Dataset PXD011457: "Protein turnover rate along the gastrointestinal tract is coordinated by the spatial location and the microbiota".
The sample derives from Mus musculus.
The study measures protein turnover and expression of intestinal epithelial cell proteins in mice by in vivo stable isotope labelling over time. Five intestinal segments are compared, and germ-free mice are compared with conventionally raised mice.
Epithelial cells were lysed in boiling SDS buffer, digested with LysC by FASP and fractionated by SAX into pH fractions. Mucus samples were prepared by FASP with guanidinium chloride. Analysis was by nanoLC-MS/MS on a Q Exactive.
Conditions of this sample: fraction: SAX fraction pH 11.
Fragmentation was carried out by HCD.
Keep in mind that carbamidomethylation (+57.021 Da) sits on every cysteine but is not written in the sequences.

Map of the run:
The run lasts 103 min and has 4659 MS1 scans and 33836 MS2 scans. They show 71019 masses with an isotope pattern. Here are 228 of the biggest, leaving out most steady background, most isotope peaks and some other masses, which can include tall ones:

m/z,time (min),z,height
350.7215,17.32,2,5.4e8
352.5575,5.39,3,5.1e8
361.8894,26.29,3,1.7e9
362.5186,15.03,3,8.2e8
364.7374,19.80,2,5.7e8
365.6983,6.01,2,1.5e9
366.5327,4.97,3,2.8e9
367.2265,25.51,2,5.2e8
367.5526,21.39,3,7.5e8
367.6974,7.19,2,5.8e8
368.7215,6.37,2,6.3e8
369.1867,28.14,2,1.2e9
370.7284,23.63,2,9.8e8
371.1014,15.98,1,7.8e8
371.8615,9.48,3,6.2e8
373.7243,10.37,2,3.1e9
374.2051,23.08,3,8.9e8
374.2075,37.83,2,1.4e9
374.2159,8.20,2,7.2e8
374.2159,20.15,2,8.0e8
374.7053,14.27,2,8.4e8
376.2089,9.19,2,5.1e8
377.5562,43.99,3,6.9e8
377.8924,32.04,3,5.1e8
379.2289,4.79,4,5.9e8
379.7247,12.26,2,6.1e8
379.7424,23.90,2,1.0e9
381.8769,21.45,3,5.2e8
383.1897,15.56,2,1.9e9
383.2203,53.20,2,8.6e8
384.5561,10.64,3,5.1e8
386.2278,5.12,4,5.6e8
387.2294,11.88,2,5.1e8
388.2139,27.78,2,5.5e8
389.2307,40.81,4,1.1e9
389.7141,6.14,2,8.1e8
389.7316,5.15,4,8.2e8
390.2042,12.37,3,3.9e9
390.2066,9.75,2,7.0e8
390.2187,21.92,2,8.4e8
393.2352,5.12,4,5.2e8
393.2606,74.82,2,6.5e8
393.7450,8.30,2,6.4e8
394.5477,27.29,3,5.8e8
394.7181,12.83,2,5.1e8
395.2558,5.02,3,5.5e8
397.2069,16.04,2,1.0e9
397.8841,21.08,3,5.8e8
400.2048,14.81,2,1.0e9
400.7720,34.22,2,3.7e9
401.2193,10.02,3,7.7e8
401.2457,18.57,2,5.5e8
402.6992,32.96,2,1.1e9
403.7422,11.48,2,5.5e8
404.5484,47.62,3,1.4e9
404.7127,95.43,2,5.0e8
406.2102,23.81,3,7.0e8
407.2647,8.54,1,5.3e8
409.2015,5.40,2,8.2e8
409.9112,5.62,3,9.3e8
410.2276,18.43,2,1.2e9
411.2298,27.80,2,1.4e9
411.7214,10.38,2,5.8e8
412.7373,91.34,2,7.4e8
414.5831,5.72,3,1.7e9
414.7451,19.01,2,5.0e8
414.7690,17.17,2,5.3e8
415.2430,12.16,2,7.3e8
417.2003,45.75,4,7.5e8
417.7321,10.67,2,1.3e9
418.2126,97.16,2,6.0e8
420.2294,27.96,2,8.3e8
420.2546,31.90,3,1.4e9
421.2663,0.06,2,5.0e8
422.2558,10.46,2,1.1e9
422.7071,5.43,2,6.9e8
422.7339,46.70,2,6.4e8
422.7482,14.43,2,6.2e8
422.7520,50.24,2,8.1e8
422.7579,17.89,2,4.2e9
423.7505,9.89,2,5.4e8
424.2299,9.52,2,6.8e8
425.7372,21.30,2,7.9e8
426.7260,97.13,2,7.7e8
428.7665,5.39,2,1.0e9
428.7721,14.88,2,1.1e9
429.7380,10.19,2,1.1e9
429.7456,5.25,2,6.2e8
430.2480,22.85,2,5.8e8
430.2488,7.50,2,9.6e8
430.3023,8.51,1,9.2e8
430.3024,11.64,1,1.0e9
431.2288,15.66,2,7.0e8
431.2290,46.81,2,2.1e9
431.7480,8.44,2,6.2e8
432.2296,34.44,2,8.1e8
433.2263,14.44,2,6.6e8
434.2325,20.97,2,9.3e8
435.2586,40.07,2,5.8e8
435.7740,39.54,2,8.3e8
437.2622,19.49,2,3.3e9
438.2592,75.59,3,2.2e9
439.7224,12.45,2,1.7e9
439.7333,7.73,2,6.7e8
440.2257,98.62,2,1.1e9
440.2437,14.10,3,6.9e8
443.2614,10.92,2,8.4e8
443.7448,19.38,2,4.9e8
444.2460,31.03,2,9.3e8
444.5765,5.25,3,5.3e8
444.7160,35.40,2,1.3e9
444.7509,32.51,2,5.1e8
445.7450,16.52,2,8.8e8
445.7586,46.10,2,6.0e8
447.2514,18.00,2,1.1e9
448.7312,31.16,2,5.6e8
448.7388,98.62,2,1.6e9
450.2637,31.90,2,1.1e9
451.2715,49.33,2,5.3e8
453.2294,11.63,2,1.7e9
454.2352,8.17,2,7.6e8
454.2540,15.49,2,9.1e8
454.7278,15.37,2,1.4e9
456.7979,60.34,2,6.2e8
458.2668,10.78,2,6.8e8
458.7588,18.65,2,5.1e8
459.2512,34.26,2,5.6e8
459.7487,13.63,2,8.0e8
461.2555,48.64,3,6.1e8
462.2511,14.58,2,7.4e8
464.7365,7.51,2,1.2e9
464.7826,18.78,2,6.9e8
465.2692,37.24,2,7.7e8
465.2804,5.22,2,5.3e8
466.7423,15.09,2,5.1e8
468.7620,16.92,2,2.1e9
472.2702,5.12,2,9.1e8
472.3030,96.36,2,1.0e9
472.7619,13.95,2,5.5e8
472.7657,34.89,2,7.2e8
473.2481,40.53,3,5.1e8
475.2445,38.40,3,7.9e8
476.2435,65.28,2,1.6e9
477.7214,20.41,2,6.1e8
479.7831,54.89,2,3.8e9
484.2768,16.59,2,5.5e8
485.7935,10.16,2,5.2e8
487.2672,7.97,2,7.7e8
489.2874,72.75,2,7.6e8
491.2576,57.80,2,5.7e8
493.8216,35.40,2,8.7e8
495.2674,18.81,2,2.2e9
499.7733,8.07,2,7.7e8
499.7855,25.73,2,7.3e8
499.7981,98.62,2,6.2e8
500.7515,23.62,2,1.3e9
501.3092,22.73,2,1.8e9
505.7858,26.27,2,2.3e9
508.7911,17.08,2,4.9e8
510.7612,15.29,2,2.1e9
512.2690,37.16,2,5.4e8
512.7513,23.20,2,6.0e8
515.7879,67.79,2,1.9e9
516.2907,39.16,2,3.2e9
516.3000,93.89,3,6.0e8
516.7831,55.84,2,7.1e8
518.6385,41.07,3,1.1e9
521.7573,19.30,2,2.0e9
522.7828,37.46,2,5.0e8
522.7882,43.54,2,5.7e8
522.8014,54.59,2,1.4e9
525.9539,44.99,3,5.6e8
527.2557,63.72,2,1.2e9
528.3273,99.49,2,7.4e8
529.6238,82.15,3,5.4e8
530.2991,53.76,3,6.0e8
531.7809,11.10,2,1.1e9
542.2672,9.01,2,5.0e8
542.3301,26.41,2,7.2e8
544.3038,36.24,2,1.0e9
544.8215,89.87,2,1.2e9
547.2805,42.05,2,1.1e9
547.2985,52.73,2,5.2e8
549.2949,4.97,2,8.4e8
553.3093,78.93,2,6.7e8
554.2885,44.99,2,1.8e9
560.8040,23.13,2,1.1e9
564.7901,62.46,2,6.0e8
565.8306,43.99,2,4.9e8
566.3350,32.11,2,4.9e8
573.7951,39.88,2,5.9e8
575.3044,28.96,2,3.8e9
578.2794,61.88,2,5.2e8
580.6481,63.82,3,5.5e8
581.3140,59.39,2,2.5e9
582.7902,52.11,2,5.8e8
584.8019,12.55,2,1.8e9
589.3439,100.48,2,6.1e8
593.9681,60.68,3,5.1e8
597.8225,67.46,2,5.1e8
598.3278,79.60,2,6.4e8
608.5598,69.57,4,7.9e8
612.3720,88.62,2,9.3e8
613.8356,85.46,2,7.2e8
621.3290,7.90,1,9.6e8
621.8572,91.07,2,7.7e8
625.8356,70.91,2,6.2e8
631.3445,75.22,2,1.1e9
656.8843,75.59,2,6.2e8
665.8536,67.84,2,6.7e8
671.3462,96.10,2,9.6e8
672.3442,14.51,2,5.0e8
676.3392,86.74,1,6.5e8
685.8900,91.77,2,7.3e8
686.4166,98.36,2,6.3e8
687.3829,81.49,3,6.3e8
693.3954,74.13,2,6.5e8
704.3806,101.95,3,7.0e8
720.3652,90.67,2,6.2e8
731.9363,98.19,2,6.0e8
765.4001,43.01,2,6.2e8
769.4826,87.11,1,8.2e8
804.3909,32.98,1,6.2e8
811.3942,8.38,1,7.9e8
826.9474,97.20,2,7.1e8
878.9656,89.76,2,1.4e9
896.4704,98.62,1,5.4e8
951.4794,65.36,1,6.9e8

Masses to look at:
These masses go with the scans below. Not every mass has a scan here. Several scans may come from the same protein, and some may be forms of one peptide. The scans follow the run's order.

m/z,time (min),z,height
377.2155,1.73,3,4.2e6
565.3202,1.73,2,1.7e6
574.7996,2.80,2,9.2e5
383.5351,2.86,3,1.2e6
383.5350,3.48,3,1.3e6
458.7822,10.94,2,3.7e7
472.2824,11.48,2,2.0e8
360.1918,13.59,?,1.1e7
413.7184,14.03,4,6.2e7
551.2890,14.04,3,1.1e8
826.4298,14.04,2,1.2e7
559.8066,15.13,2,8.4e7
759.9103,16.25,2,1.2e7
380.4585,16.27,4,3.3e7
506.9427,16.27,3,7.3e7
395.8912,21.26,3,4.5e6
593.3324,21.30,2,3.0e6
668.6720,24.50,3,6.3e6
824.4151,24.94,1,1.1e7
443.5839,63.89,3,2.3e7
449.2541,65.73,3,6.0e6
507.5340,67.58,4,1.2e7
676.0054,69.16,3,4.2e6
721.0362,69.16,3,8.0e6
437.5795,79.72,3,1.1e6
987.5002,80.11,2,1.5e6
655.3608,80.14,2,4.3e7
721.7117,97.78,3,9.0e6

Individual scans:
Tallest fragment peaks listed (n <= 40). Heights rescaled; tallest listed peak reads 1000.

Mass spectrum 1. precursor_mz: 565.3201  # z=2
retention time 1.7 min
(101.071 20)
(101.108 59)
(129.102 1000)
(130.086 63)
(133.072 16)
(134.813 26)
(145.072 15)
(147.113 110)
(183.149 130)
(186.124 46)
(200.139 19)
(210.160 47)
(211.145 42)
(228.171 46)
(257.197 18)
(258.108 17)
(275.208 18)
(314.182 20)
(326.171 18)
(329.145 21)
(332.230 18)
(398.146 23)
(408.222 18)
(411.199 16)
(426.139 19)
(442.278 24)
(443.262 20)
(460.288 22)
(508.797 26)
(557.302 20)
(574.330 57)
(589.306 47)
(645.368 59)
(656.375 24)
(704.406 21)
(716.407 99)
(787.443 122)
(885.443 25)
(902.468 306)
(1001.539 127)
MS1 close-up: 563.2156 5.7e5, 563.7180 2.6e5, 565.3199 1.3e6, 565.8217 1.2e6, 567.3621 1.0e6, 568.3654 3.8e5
Leading candidate: KVDAAANQGKK
Confidence: 99%
Other possibilities: none close
Source protein: Ribosome-binding protein 1 (Rrbp1, Q99PL5)
Assignments:
147.113  y1
275.208  y2
332.230  y3
460.288  y4
574.330  y5
645.368  y6
716.407  y7
787.443  y8
902.468  y9
1001.539  y10
228.171  b2
129.102  y1-H2O
130.086  y1-NH3
257.197  y2-H2O
442.278  y4-H2O
443.262  y4-NH3
557.302  y5-NH3
885.443  y9-NH3
210.160  b2-H2O
211.145  b2-NH3
326.171  b3-NH3
101.108  a1
186.124  internal GK
258.108  internal DAA
314.182  internal QGK
329.145  internal DAAA
101.071  Q immonium

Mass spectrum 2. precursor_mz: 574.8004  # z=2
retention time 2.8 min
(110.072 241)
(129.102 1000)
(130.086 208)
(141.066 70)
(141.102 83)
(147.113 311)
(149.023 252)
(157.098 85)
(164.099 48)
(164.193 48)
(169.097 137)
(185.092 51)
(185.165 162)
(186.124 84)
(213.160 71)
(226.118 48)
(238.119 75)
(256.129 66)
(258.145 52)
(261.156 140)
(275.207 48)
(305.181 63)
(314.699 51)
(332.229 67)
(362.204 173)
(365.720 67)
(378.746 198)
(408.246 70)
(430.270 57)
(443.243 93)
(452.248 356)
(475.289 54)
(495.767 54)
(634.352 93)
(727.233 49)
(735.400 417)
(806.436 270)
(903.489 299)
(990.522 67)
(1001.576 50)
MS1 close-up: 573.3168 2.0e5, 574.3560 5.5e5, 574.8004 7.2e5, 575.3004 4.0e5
Leading candidate: ASSPATSSQGKK
Confidence: 99%
Other possibilities: none close
Source protein: Ribosome-binding protein 1 (Rrbp1, Q99PL5)
Assignments:
147.113  y1
275.207  y2
332.229  y3
634.352  y6
735.400  y7
806.436  y8
903.489  y9
452.248  y9++
990.522  y10
495.767  y10++
129.102  y1-H2O
130.086  y1-NH3
443.243  y9-H2O++
141.066  b2-H2O
141.102  internal PA-CO
157.098  internal SP-CO
169.097  internal PA
185.092  internal SP
186.124  internal GK
238.119  internal SPA-H2O
256.129  internal SPA

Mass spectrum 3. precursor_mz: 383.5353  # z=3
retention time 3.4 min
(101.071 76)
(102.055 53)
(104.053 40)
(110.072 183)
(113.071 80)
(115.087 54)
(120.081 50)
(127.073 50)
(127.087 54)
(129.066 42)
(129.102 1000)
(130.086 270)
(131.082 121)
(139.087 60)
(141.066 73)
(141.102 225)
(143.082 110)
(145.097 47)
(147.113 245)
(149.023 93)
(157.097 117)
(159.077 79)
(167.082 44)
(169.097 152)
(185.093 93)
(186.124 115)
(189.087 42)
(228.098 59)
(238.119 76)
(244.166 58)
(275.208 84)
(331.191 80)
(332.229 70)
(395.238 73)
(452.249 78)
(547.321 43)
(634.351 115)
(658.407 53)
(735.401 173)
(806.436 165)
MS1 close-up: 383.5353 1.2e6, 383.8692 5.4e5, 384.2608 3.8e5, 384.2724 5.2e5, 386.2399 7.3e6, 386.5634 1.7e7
The same neutral mass as scan 2, in a different charge state. The peaks in common include that scan's y1, y2, y3, y6, y7, y8 and y9++.
Leading candidate: ASSPATSSQGKK
Confidence: 99%
Other possibilities: none close
Source protein: Ribosome-binding protein 1 (Rrbp1, Q99PL5)
Assignments:
147.113  y1
275.208  y2
332.229  y3
547.321  y5
634.351  y6
735.401  y7
806.436  y8
452.249  y9++
159.077  b2
129.102  y1-H2O
130.086  y1-NH3
141.066  b2-H2O
228.098  b3-H2O
131.082  a2
101.071  Q immonium

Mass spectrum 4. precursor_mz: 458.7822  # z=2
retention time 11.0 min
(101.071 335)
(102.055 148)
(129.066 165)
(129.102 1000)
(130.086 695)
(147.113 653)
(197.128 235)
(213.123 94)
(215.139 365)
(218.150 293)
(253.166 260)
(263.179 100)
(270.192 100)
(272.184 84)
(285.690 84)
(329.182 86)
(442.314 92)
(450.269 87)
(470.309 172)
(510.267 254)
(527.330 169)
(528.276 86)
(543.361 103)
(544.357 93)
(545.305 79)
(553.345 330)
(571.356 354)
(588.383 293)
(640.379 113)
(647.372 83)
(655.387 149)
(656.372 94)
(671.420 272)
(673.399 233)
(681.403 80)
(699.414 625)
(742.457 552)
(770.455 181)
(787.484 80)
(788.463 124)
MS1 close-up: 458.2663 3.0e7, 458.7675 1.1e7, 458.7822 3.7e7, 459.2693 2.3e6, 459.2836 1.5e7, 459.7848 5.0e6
Leading candidate: LRSLTQAK
Confidence: 99%
Other possibilities: none close
Source protein: Ribosome-binding protein 1 (Rrbp1, Q99PL5)
Assignments:
147.113  y1
218.150  y2
647.372  y6
270.192  b2
470.309  b4
571.356  b5
699.414  b6
770.455  b7
129.102  y1-H2O
130.086  y1-NH3
329.182  y3-NH3
253.166  b2-NH3
553.345  b5-H2O
681.403  b6-H2O
442.314  a4
543.361  a5
671.420  a6
742.457  a7
450.269  parent-NH3++
197.128  internal LT-H2O
215.139  internal LT
101.071  Q immonium

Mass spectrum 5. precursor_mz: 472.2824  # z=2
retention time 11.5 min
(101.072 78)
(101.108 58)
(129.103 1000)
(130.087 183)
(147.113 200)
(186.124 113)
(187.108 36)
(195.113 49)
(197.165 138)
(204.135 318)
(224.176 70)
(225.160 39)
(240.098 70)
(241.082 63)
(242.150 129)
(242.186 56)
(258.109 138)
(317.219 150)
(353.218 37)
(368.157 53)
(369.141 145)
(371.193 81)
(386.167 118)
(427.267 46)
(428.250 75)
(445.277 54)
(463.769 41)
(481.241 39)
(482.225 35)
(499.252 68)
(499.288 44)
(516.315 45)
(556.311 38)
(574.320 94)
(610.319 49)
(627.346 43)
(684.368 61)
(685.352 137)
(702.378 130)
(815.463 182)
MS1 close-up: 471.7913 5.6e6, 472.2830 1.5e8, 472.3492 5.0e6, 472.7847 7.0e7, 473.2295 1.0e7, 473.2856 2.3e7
Leading candidate: KLQEQLGK
Confidence: 99%
Other possibilities: none close
Source protein: Ribosome-binding protein 1 (Rrbp1, Q99PL5)
Assignments:
147.113  y1
204.135  y2
317.219  y3
445.277  y4
574.320  y5
702.378  y6
815.463  y7
242.186  b2
499.288  b4
627.346  b5
129.103  y1-H2O
130.087  y1-NH3
186.124  y2-H2O
187.108  y2-NH3
427.267  y4-H2O
428.250  y4-NH3
556.311  y5-H2O
684.368  y6-H2O
685.352  y6-NH3
224.176  b2-H2O
225.160  b2-NH3
353.218  b3-NH3
610.319  b5-NH3
101.108  a1
463.769  parent-NH3++
240.098  internal QE-H2O
242.150  internal LQ
258.109  internal QE
368.157  internal QEQ-H2O
371.193  internal LQE
386.167  internal QEQ
499.252  internal LQEQ
101.072  Q immonium

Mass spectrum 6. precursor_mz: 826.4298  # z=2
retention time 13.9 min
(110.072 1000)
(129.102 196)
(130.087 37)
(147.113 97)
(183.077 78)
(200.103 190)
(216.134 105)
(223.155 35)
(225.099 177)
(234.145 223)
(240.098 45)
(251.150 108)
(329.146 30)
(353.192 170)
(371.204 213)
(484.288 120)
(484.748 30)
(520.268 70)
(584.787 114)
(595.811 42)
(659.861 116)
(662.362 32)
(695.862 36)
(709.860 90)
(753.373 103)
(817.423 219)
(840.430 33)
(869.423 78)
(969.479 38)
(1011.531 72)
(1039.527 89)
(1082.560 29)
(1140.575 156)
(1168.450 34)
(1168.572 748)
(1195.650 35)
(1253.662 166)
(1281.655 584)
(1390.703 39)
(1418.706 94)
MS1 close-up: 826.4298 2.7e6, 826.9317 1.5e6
Leading candidate: AQEQQQRVAELHSK
Confidence: 99%
Other possibilities: none close
Source protein: Ribosome-binding protein 1 (Rrbp1, Q99PL5)
Assignments:
147.113  y1
234.145  y2
371.204  y3
484.288  y4
1195.650  y10
662.362  y11++
200.103  b2
329.146  b3
869.423  b7
484.748  b8++
1039.527  b9
520.268  b9++
1168.572  b10
584.787  b10++
1281.655  b11
1418.706  b12
709.860  b12++
753.373  b13++
129.102  y1-H2O
130.087  y1-NH3
216.134  y2-H2O
353.192  y3-H2O
183.077  b2-NH3
1011.531  a9
1140.575  a10
1253.662  a11
817.423  parent-H2O++
223.155  internal LH-CO
225.099  internal HS
251.150  internal LH
110.072  H immonium

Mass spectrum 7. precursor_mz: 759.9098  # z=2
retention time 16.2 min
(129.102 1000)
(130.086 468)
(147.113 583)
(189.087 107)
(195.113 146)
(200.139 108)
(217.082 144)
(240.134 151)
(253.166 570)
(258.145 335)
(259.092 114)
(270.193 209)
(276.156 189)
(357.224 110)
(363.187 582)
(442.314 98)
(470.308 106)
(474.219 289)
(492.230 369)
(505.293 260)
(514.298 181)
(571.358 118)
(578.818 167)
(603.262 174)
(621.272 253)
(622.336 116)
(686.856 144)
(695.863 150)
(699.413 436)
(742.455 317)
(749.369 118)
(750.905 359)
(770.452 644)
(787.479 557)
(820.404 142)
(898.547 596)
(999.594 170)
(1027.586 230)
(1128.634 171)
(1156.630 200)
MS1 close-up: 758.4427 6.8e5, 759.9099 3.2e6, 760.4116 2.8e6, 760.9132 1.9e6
Relative to scan 4, the neutral mass is about 602.26 Da heavier. Shared peaks include scan 4's b2, b4, b5, b6, b7 and y1. Shifted by that mass: that scan's y2 to 820.404 (y7 here).
Leading candidate: LRSLTQAKEESEK
Confidence: 99%
Other possibilities: none close
Source protein: Ribosome-binding protein 1 (Rrbp1, Q99PL5)
Assignments:
147.113  y1
276.156  y2
363.187  y3
492.230  y4
621.272  y5
749.369  y6
820.404  y7
270.193  b2
357.224  b3
470.308  b4
571.358  b5
699.413  b6
770.452  b7
898.547  b8
1027.586  b9
514.298  b9++
1156.630  b10
578.818  b10++
622.336  b11++
686.856  b12++
129.102  y1-H2O
130.086  y1-NH3
258.145  y2-H2O
474.219  y4-H2O
603.262  y5-H2O
253.166  b2-NH3
505.293  b9-H2O++
442.314  a4
742.455  a7
999.594  a9
1128.634  a10
750.905  parent-H2O++
189.087  internal ES-CO
200.139  internal AK
217.082  internal ES
259.092  internal EE

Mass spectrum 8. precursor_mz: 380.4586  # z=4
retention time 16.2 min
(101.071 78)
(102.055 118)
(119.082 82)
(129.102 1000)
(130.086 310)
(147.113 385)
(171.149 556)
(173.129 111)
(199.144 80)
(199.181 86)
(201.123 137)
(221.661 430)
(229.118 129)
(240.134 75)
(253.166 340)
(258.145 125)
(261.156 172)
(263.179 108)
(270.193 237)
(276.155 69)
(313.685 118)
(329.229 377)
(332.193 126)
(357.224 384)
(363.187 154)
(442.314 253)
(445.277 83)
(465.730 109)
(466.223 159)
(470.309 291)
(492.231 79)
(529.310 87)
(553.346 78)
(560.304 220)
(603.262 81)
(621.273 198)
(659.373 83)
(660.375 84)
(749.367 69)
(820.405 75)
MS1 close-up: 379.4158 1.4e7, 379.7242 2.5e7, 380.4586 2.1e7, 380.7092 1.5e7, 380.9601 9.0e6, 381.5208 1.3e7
The same neutral mass as scan 7, at another charge and at about the same time. Shared peaks include that scan's b4, y1, y2, y3, y4, y5, y6 and y7.
Leading candidate: LRSLTQAKEESEK
Confidence: 99%
Other possibilities: none close
Source protein: Ribosome-binding protein 1 (Rrbp1, Q99PL5)
Assignments:
147.113  y1
276.155  y2
363.187  y3
492.231  y4
621.273  y5
749.367  y6
820.405  y7
270.193  b2
357.224  b3
470.309  b4
129.102  y1-H2O
130.086  y1-NH3
258.145  y2-H2O
603.262  y5-H2O
465.730  y8-H2O++
466.223  y8-NH3++
253.166  b2-NH3
553.346  b5-H2O
329.229  a3
442.314  a4
173.129  internal SL-CO
201.123  internal SL
101.071  Q immonium
102.055  E immonium

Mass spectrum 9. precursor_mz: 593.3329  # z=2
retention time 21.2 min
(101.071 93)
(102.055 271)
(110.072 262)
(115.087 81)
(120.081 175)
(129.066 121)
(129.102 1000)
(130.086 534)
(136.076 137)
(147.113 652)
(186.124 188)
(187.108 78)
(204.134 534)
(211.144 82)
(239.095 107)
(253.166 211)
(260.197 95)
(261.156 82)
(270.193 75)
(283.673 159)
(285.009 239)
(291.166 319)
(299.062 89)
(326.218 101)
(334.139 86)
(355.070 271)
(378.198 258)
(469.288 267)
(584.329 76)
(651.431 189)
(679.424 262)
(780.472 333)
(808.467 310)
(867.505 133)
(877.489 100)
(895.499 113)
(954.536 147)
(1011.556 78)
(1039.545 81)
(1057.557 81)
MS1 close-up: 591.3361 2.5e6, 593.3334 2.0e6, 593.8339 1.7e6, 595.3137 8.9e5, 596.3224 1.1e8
Leading candidate: LRAAGPLESSGK
Confidence: 99%
Other possibilities: none close
Source protein: Ribosome-binding protein 1 (Rrbp1, Q99PL5)
Assignments:
147.113  y1
204.134  y2
291.166  y3
378.198  y4
270.193  b2
469.288  b5
283.673  b6++
679.424  b7
808.467  b8
895.499  b9
1039.545  b11
129.102  y1-H2O
130.086  y1-NH3
186.124  y2-H2O
187.108  y2-NH3
253.166  b2-NH3
877.489  b9-H2O
651.431  a7
780.472  a8
867.505  a9
1011.556  a11
584.329  parent-H2O++
101.071  internal AG-CO
129.066  internal AG
211.144  internal PL
102.055  E immonium

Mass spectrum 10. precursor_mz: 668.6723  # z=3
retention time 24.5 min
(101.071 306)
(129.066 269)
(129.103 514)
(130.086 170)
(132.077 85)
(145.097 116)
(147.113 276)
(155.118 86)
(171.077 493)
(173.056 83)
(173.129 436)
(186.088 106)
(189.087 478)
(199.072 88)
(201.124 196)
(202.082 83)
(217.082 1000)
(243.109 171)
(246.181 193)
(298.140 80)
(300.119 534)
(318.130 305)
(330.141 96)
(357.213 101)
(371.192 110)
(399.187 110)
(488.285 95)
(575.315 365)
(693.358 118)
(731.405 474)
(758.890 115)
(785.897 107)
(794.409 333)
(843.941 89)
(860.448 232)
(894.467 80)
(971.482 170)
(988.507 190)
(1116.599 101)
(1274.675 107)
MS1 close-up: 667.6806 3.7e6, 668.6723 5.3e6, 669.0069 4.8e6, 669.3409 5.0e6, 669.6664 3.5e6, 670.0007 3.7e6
Leading candidate: TDTVANQGTKQEGVSNQVK
Confidence: 99%
Other possibilities: none close
Source protein: Ribosome-binding protein 1 (Rrbp1, Q99PL5)
Assignments:
147.113  y1
246.181  y2
488.285  y4
575.315  y5
731.405  y7
860.448  y8
988.507  y9
1116.599  y10
1274.675  y12
758.890  y14++
794.409  y15++
843.941  y16++
894.467  y17++
217.082  b2
318.130  b3
129.103  y1-H2O
130.086  y1-NH3
357.213  y3-NH3
971.482  y9-NH3
693.358  y13-NH3++
785.897  y15-NH3++
199.072  b2-H2O
300.119  b3-H2O
399.187  b4-H2O
189.087  a2
173.129  internal TV-CO
186.088  internal AN
201.124  internal TV
202.082  internal SN
243.109  internal NQ
330.141  internal SNQ
101.071  Q immonium

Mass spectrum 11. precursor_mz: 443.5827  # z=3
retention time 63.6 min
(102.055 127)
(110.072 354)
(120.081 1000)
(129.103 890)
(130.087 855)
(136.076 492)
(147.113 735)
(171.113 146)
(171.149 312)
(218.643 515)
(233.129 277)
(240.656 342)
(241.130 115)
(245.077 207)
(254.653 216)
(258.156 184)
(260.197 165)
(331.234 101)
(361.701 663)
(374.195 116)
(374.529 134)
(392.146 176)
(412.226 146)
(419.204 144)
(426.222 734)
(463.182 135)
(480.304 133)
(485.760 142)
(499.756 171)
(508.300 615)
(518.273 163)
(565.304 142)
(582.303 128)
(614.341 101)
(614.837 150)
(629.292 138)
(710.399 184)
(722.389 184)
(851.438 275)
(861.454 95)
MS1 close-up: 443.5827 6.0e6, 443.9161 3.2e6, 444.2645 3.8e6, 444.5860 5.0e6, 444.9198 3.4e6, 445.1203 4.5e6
Leading candidate: TRIHVDEFALK
Confidence: 99%
Other possibilities: none close
Source protein: Phospholipid-transporting ATPase IF (Atp11b, Q6DFW5)
Assignments:
147.113  y1
260.197  y2
331.234  y3
614.341  y10++
258.156  b2
508.300  b4
254.653  b4++
722.389  b6
361.701  b6++
851.438  b7
426.222  b7++
499.756  b8++
129.103  y1-H2O
130.087  y1-NH3
241.130  b2-NH3
480.304  a4
245.077  internal DE
392.146  internal DEF
463.182  internal DEFA
102.055  E immonium
110.072  H immonium
120.081  F immonium
614.837  y10++ isotope

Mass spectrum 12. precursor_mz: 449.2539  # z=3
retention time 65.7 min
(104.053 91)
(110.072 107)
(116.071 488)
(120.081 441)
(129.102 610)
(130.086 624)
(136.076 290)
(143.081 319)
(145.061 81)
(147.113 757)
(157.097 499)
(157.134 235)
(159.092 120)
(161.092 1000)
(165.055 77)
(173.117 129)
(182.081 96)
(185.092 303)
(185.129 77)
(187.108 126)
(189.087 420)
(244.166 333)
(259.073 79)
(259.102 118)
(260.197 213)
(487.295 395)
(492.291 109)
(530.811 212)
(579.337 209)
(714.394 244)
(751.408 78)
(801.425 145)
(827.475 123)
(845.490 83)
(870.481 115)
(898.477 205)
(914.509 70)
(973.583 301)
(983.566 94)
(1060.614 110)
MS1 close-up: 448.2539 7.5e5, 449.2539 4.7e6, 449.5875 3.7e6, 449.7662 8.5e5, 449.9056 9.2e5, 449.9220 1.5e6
Leading candidate: TSPSPERALFLK
Confidence: 90%
Other possibilities: none close
Source protein: Tripartite motif-containing protein 14 (Trim14, Q8BVW3)
Assignments:
147.113  y1
260.197  y2
973.583  y8
487.295  y8++
1060.614  y9
530.811  y9++
579.337  y10++
189.087  b2
129.102  y1-H2O
130.086  y1-NH3
161.092  a2
157.097  internal SP-CO
157.134  internal AL-CO
185.092  internal SP
185.129  internal AL
714.394  internal PERALF
120.081  F immonium

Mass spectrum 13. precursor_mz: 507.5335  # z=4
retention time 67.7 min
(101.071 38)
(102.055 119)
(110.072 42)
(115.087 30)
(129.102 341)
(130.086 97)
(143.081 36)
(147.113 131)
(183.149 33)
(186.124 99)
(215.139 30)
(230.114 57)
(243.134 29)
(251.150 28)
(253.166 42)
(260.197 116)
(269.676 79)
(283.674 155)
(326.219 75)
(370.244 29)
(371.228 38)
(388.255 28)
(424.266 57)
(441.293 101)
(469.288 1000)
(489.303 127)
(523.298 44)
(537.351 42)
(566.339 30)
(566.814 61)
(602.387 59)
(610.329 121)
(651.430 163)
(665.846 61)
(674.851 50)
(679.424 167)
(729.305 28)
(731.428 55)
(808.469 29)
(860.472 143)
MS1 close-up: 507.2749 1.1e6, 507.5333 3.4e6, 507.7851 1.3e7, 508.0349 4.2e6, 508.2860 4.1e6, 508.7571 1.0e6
Compared with scan 9, this peptide measures about 841.45 Da heavier. Shared peaks include scan 9's b5, b6++, b7, b8 and y1.
Leading candidate: LRAAGPLESSGKEEITQLK
Confidence: 99%
Other possibilities: none close
Source protein: Ribosome-binding protein 1 (Rrbp1, Q99PL5)
Assignments:
147.113  y1
260.197  y2
388.255  y3
489.303  y4
602.387  y5
731.428  y6
860.472  y7
523.298  y9++
566.814  y10++
610.329  y11++
674.851  y12++
469.288  b5
566.339  b6
283.674  b6++
679.424  b7
808.469  b8
129.102  y1-H2O
130.086  y1-NH3
370.244  y3-H2O
371.228  y3-NH3
665.846  y12-H2O++
253.166  b2-NH3
441.293  a5
651.430  a7
115.087  internal AA-CO
143.081  internal AA
186.124  internal GK
215.139  internal IT
230.114  internal TQ
243.134  internal LE
101.071  Q immonium
102.055  E immonium

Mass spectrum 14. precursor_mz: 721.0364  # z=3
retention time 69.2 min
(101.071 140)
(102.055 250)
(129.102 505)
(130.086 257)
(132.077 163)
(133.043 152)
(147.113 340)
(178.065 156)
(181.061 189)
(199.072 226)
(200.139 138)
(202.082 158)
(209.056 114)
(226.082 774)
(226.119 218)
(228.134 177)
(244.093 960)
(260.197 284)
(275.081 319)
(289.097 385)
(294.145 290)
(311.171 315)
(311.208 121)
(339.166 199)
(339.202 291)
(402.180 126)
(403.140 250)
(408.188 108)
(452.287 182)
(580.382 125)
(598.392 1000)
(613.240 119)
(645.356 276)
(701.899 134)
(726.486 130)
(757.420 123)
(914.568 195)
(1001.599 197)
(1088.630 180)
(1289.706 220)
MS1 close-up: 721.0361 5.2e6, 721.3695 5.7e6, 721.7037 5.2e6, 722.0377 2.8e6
Leading candidate: ENINCQLSNSSSTKPGALLK
Confidence: 99%
Other possibilities: none close
Source protein: Tripartite motif-containing protein 14 (Trim14, Q8BVW3)
Assignments:
147.113  y1
260.197  y2
598.392  y6
726.486  y7
914.568  y9
1001.599  y10
1088.630  y11
1289.706  y13
645.356  y13++
701.899  y14++
244.093  b2
129.102  y1-H2O
130.086  y1-NH3
757.420  y15-NH3++
226.082  b2-H2O
339.166  b3-H2O
613.240  b5-H2O
102.055  a1
200.139  internal NI-CO
202.082  internal SN
226.119  internal PGA
228.134  internal NI
275.081  internal NC
289.097  internal CQ
339.202  internal PGAL
402.180  internal CQL
403.140  internal NCQ
452.287  internal PGALL
101.071  Q immonium
133.043  C(cam) immonium

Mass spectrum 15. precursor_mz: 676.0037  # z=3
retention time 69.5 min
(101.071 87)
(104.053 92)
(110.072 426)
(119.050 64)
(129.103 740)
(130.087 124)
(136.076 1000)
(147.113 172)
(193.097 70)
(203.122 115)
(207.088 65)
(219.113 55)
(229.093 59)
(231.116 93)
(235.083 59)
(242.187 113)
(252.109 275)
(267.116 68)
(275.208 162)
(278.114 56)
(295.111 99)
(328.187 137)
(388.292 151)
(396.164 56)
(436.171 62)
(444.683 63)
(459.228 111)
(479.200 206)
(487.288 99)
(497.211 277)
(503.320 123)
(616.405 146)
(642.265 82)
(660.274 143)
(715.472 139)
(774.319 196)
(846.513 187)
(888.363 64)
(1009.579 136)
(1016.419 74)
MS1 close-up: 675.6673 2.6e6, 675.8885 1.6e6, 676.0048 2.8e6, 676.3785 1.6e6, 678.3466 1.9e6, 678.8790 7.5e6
Leading candidate: unassigned

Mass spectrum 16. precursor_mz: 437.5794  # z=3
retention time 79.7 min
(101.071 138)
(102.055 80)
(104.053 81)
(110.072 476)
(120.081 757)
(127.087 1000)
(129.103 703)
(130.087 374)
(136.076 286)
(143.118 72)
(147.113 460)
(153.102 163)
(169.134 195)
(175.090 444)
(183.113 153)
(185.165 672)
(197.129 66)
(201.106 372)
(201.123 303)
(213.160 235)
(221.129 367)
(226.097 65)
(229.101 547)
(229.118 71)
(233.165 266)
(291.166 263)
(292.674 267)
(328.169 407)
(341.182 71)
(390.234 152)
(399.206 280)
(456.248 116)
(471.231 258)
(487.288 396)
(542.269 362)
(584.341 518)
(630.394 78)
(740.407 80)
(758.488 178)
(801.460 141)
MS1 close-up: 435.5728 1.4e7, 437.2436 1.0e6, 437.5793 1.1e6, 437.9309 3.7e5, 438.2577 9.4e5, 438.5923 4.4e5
Leading candidate: EVPMVAVPPVGSK via the M+1 peak
Confidence: 99%
Other possibilities: none close
Source protein: Ribosome-binding protein 1 (Rrbp1, Q99PL5)
Assignments:
147.113  y1
291.166  y3
390.234  y4
487.288  y5
584.341  y6
292.674  y6++
229.118  b2
129.103  y1-H2O
130.087  y1-NH3
102.055  a1
201.123  a2
328.169  internal VPM
341.182  internal PVGS
399.206  internal PMVA
104.053  M immonium

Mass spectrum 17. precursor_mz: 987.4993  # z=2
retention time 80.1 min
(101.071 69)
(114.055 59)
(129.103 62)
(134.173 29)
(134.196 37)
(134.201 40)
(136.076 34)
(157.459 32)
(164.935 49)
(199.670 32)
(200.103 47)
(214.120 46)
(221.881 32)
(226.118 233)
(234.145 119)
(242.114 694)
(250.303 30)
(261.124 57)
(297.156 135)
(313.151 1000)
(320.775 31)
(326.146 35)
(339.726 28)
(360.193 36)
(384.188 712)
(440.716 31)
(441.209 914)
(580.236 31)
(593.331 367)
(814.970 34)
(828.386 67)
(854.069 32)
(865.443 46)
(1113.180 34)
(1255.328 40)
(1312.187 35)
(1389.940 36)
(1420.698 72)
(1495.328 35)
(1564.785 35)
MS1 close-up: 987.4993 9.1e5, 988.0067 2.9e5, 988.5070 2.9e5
Leading candidate: [Acetyl]-AQAAGLPQASTASGQPYVSK
Confidence: 90%
Other possibilities: none close
Source protein: Ras-related protein Rab-17 (Rab17, P35292)
Assignments:
234.145  y2
593.331  y5
865.443  y8
1420.698  y14
114.055  b1
242.114  b2
313.151  b3
384.188  b4
441.209  b5
129.103  y1-H2O
214.120  a2
200.103  internal QA
226.118  internal PQ
261.124  internal PY
297.156  internal PQA
360.193  internal PYV
101.071  Q immonium
136.076  Y immonium

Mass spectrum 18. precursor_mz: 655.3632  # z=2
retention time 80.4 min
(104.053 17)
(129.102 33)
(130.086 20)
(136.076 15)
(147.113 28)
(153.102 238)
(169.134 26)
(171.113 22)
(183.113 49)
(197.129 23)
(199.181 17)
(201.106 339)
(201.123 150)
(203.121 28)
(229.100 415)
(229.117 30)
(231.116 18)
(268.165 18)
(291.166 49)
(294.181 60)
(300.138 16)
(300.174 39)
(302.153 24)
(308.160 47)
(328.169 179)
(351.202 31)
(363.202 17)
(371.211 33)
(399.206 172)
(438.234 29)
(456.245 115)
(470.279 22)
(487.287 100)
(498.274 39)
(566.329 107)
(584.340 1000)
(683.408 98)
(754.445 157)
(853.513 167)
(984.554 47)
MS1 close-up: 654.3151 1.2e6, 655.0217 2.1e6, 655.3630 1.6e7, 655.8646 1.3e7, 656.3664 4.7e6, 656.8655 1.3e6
Leading candidate: EVPMVAVPPVGSK
Confidence: 99%
Other possibilities: none close
Source protein: Ribosome-binding protein 1 (Rrbp1, Q99PL5)
Assignments:
147.113  y1
291.166  y3
487.287  y5
584.340  y6
683.408  y7
754.445  y8
853.513  y9
984.554  y10
229.117  b2
129.102  y1-H2O
130.086  y1-NH3
566.329  y6-H2O
308.160  b3-H2O
201.123  a2
169.134  internal VP-CO
171.113  internal VA
197.129  internal VP
201.106  internal PM-CO
203.121  internal MV-CO
229.100  internal PM
231.116  internal MV
268.165  internal AVP
294.181  internal VPP
302.153  internal MVA
328.169  internal VPM
351.202  internal PPVG
399.206  internal PMVA
438.234  internal PPVGS
498.274  internal PMVAV
104.053  M immonium

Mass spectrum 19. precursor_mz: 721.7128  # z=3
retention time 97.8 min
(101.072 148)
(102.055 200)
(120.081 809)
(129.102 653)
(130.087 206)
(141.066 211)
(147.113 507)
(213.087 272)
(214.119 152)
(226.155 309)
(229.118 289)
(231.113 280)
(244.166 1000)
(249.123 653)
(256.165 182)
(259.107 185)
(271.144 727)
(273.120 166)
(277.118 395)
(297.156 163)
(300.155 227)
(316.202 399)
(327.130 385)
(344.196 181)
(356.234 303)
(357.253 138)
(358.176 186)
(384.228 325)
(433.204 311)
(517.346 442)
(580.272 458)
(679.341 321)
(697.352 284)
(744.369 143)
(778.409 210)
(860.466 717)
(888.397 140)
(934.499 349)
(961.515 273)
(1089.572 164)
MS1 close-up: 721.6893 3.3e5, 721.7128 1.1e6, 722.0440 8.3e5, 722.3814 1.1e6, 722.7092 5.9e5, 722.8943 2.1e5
Leading candidate: EFVEAIGNTLQTPMDTRLK
Confidence: 90%
Other possibilities: none close
Source protein: Tripartite motif-containing protein 14 (Trim14, Q8BVW3)
Assignments:
147.113  y1
517.346  y4
860.466  y7
961.515  y8
1089.572  y9
277.118  b2
129.102  y1-H2O
130.087  y1-NH3
259.107  b2-H2O
358.176  b3-H2O
102.055  a1
249.123  a2
273.120  internal GNT
300.155  internal VEA
101.072  Q immonium
120.081  F immonium

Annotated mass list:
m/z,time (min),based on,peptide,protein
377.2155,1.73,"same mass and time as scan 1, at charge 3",KVDAAANQGKK,Rrbp1
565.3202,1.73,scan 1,KVDAAANQGKK,Rrbp1
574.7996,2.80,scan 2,ASSPATSSQGKK,Rrbp1
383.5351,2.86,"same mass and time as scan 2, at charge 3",ASSPATSSQGKK,Rrbp1
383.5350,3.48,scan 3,ASSPATSSQGKK,Rrbp1
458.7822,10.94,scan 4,LRSLTQAK,Rrbp1
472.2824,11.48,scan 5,KLQEQLGK,Rrbp1
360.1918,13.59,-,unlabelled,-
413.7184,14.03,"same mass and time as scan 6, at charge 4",AQEQQQRVAELHSK,Rrbp1
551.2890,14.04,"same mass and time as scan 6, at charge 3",AQEQQQRVAELHSK,Rrbp1
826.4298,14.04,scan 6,AQEQQQRVAELHSK,Rrbp1
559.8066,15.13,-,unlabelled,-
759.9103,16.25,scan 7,LRSLTQAKEESEK,Rrbp1
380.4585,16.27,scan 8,LRSLTQAKEESEK,Rrbp1
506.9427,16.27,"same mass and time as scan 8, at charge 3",LRSLTQAKEESEK,Rrbp1
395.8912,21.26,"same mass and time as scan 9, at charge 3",LRAAGPLESSGK,Rrbp1
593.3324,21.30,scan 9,LRAAGPLESSGK,Rrbp1
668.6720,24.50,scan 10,TDTVANQGTKQEGVSNQVK,Rrbp1
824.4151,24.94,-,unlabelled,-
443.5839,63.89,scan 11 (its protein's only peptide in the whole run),TRIHVDEFALK,Atp11b (rests on one peptide)
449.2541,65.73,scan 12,TSPSPERALFLK,Trim14
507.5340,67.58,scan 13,LRAAGPLESSGKEEITQLK,Rrbp1
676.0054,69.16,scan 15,unlabelled,-
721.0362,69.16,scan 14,ENINCQLSNSSSTKPGALLK,Trim14
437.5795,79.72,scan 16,EVPMVAVPPVGSK via the M+1 peak,Rrbp1
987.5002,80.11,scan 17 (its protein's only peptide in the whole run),[Acetyl]-AQAAGLPQASTASGQPYVSK,Rab17 (rests on one peptide)
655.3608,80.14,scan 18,EVPMVAVPPVGSK,Rrbp1
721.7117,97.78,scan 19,EFVEAIGNTLQTPMDTRLK,Trim14

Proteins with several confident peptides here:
- Scans 1, 2, 3, 4, 5, 6, 7, 8, 9, 10, 13, 16 and 18: 10 peptides of Ribosome-binding protein 1 (Rrbp1, Q99PL5). These scans cover residues 176-200, 743-761, 792-802, 1111-1124, 1242-1254, 1527-1545 and 1585-1592 of its 1605 residues.
- Scans 12, 14 and 19: 3 peptides of Tripartite motif-containing protein 14 (Trim14, Q8BVW3). These scans cover residues 212-262 of its 440 residues.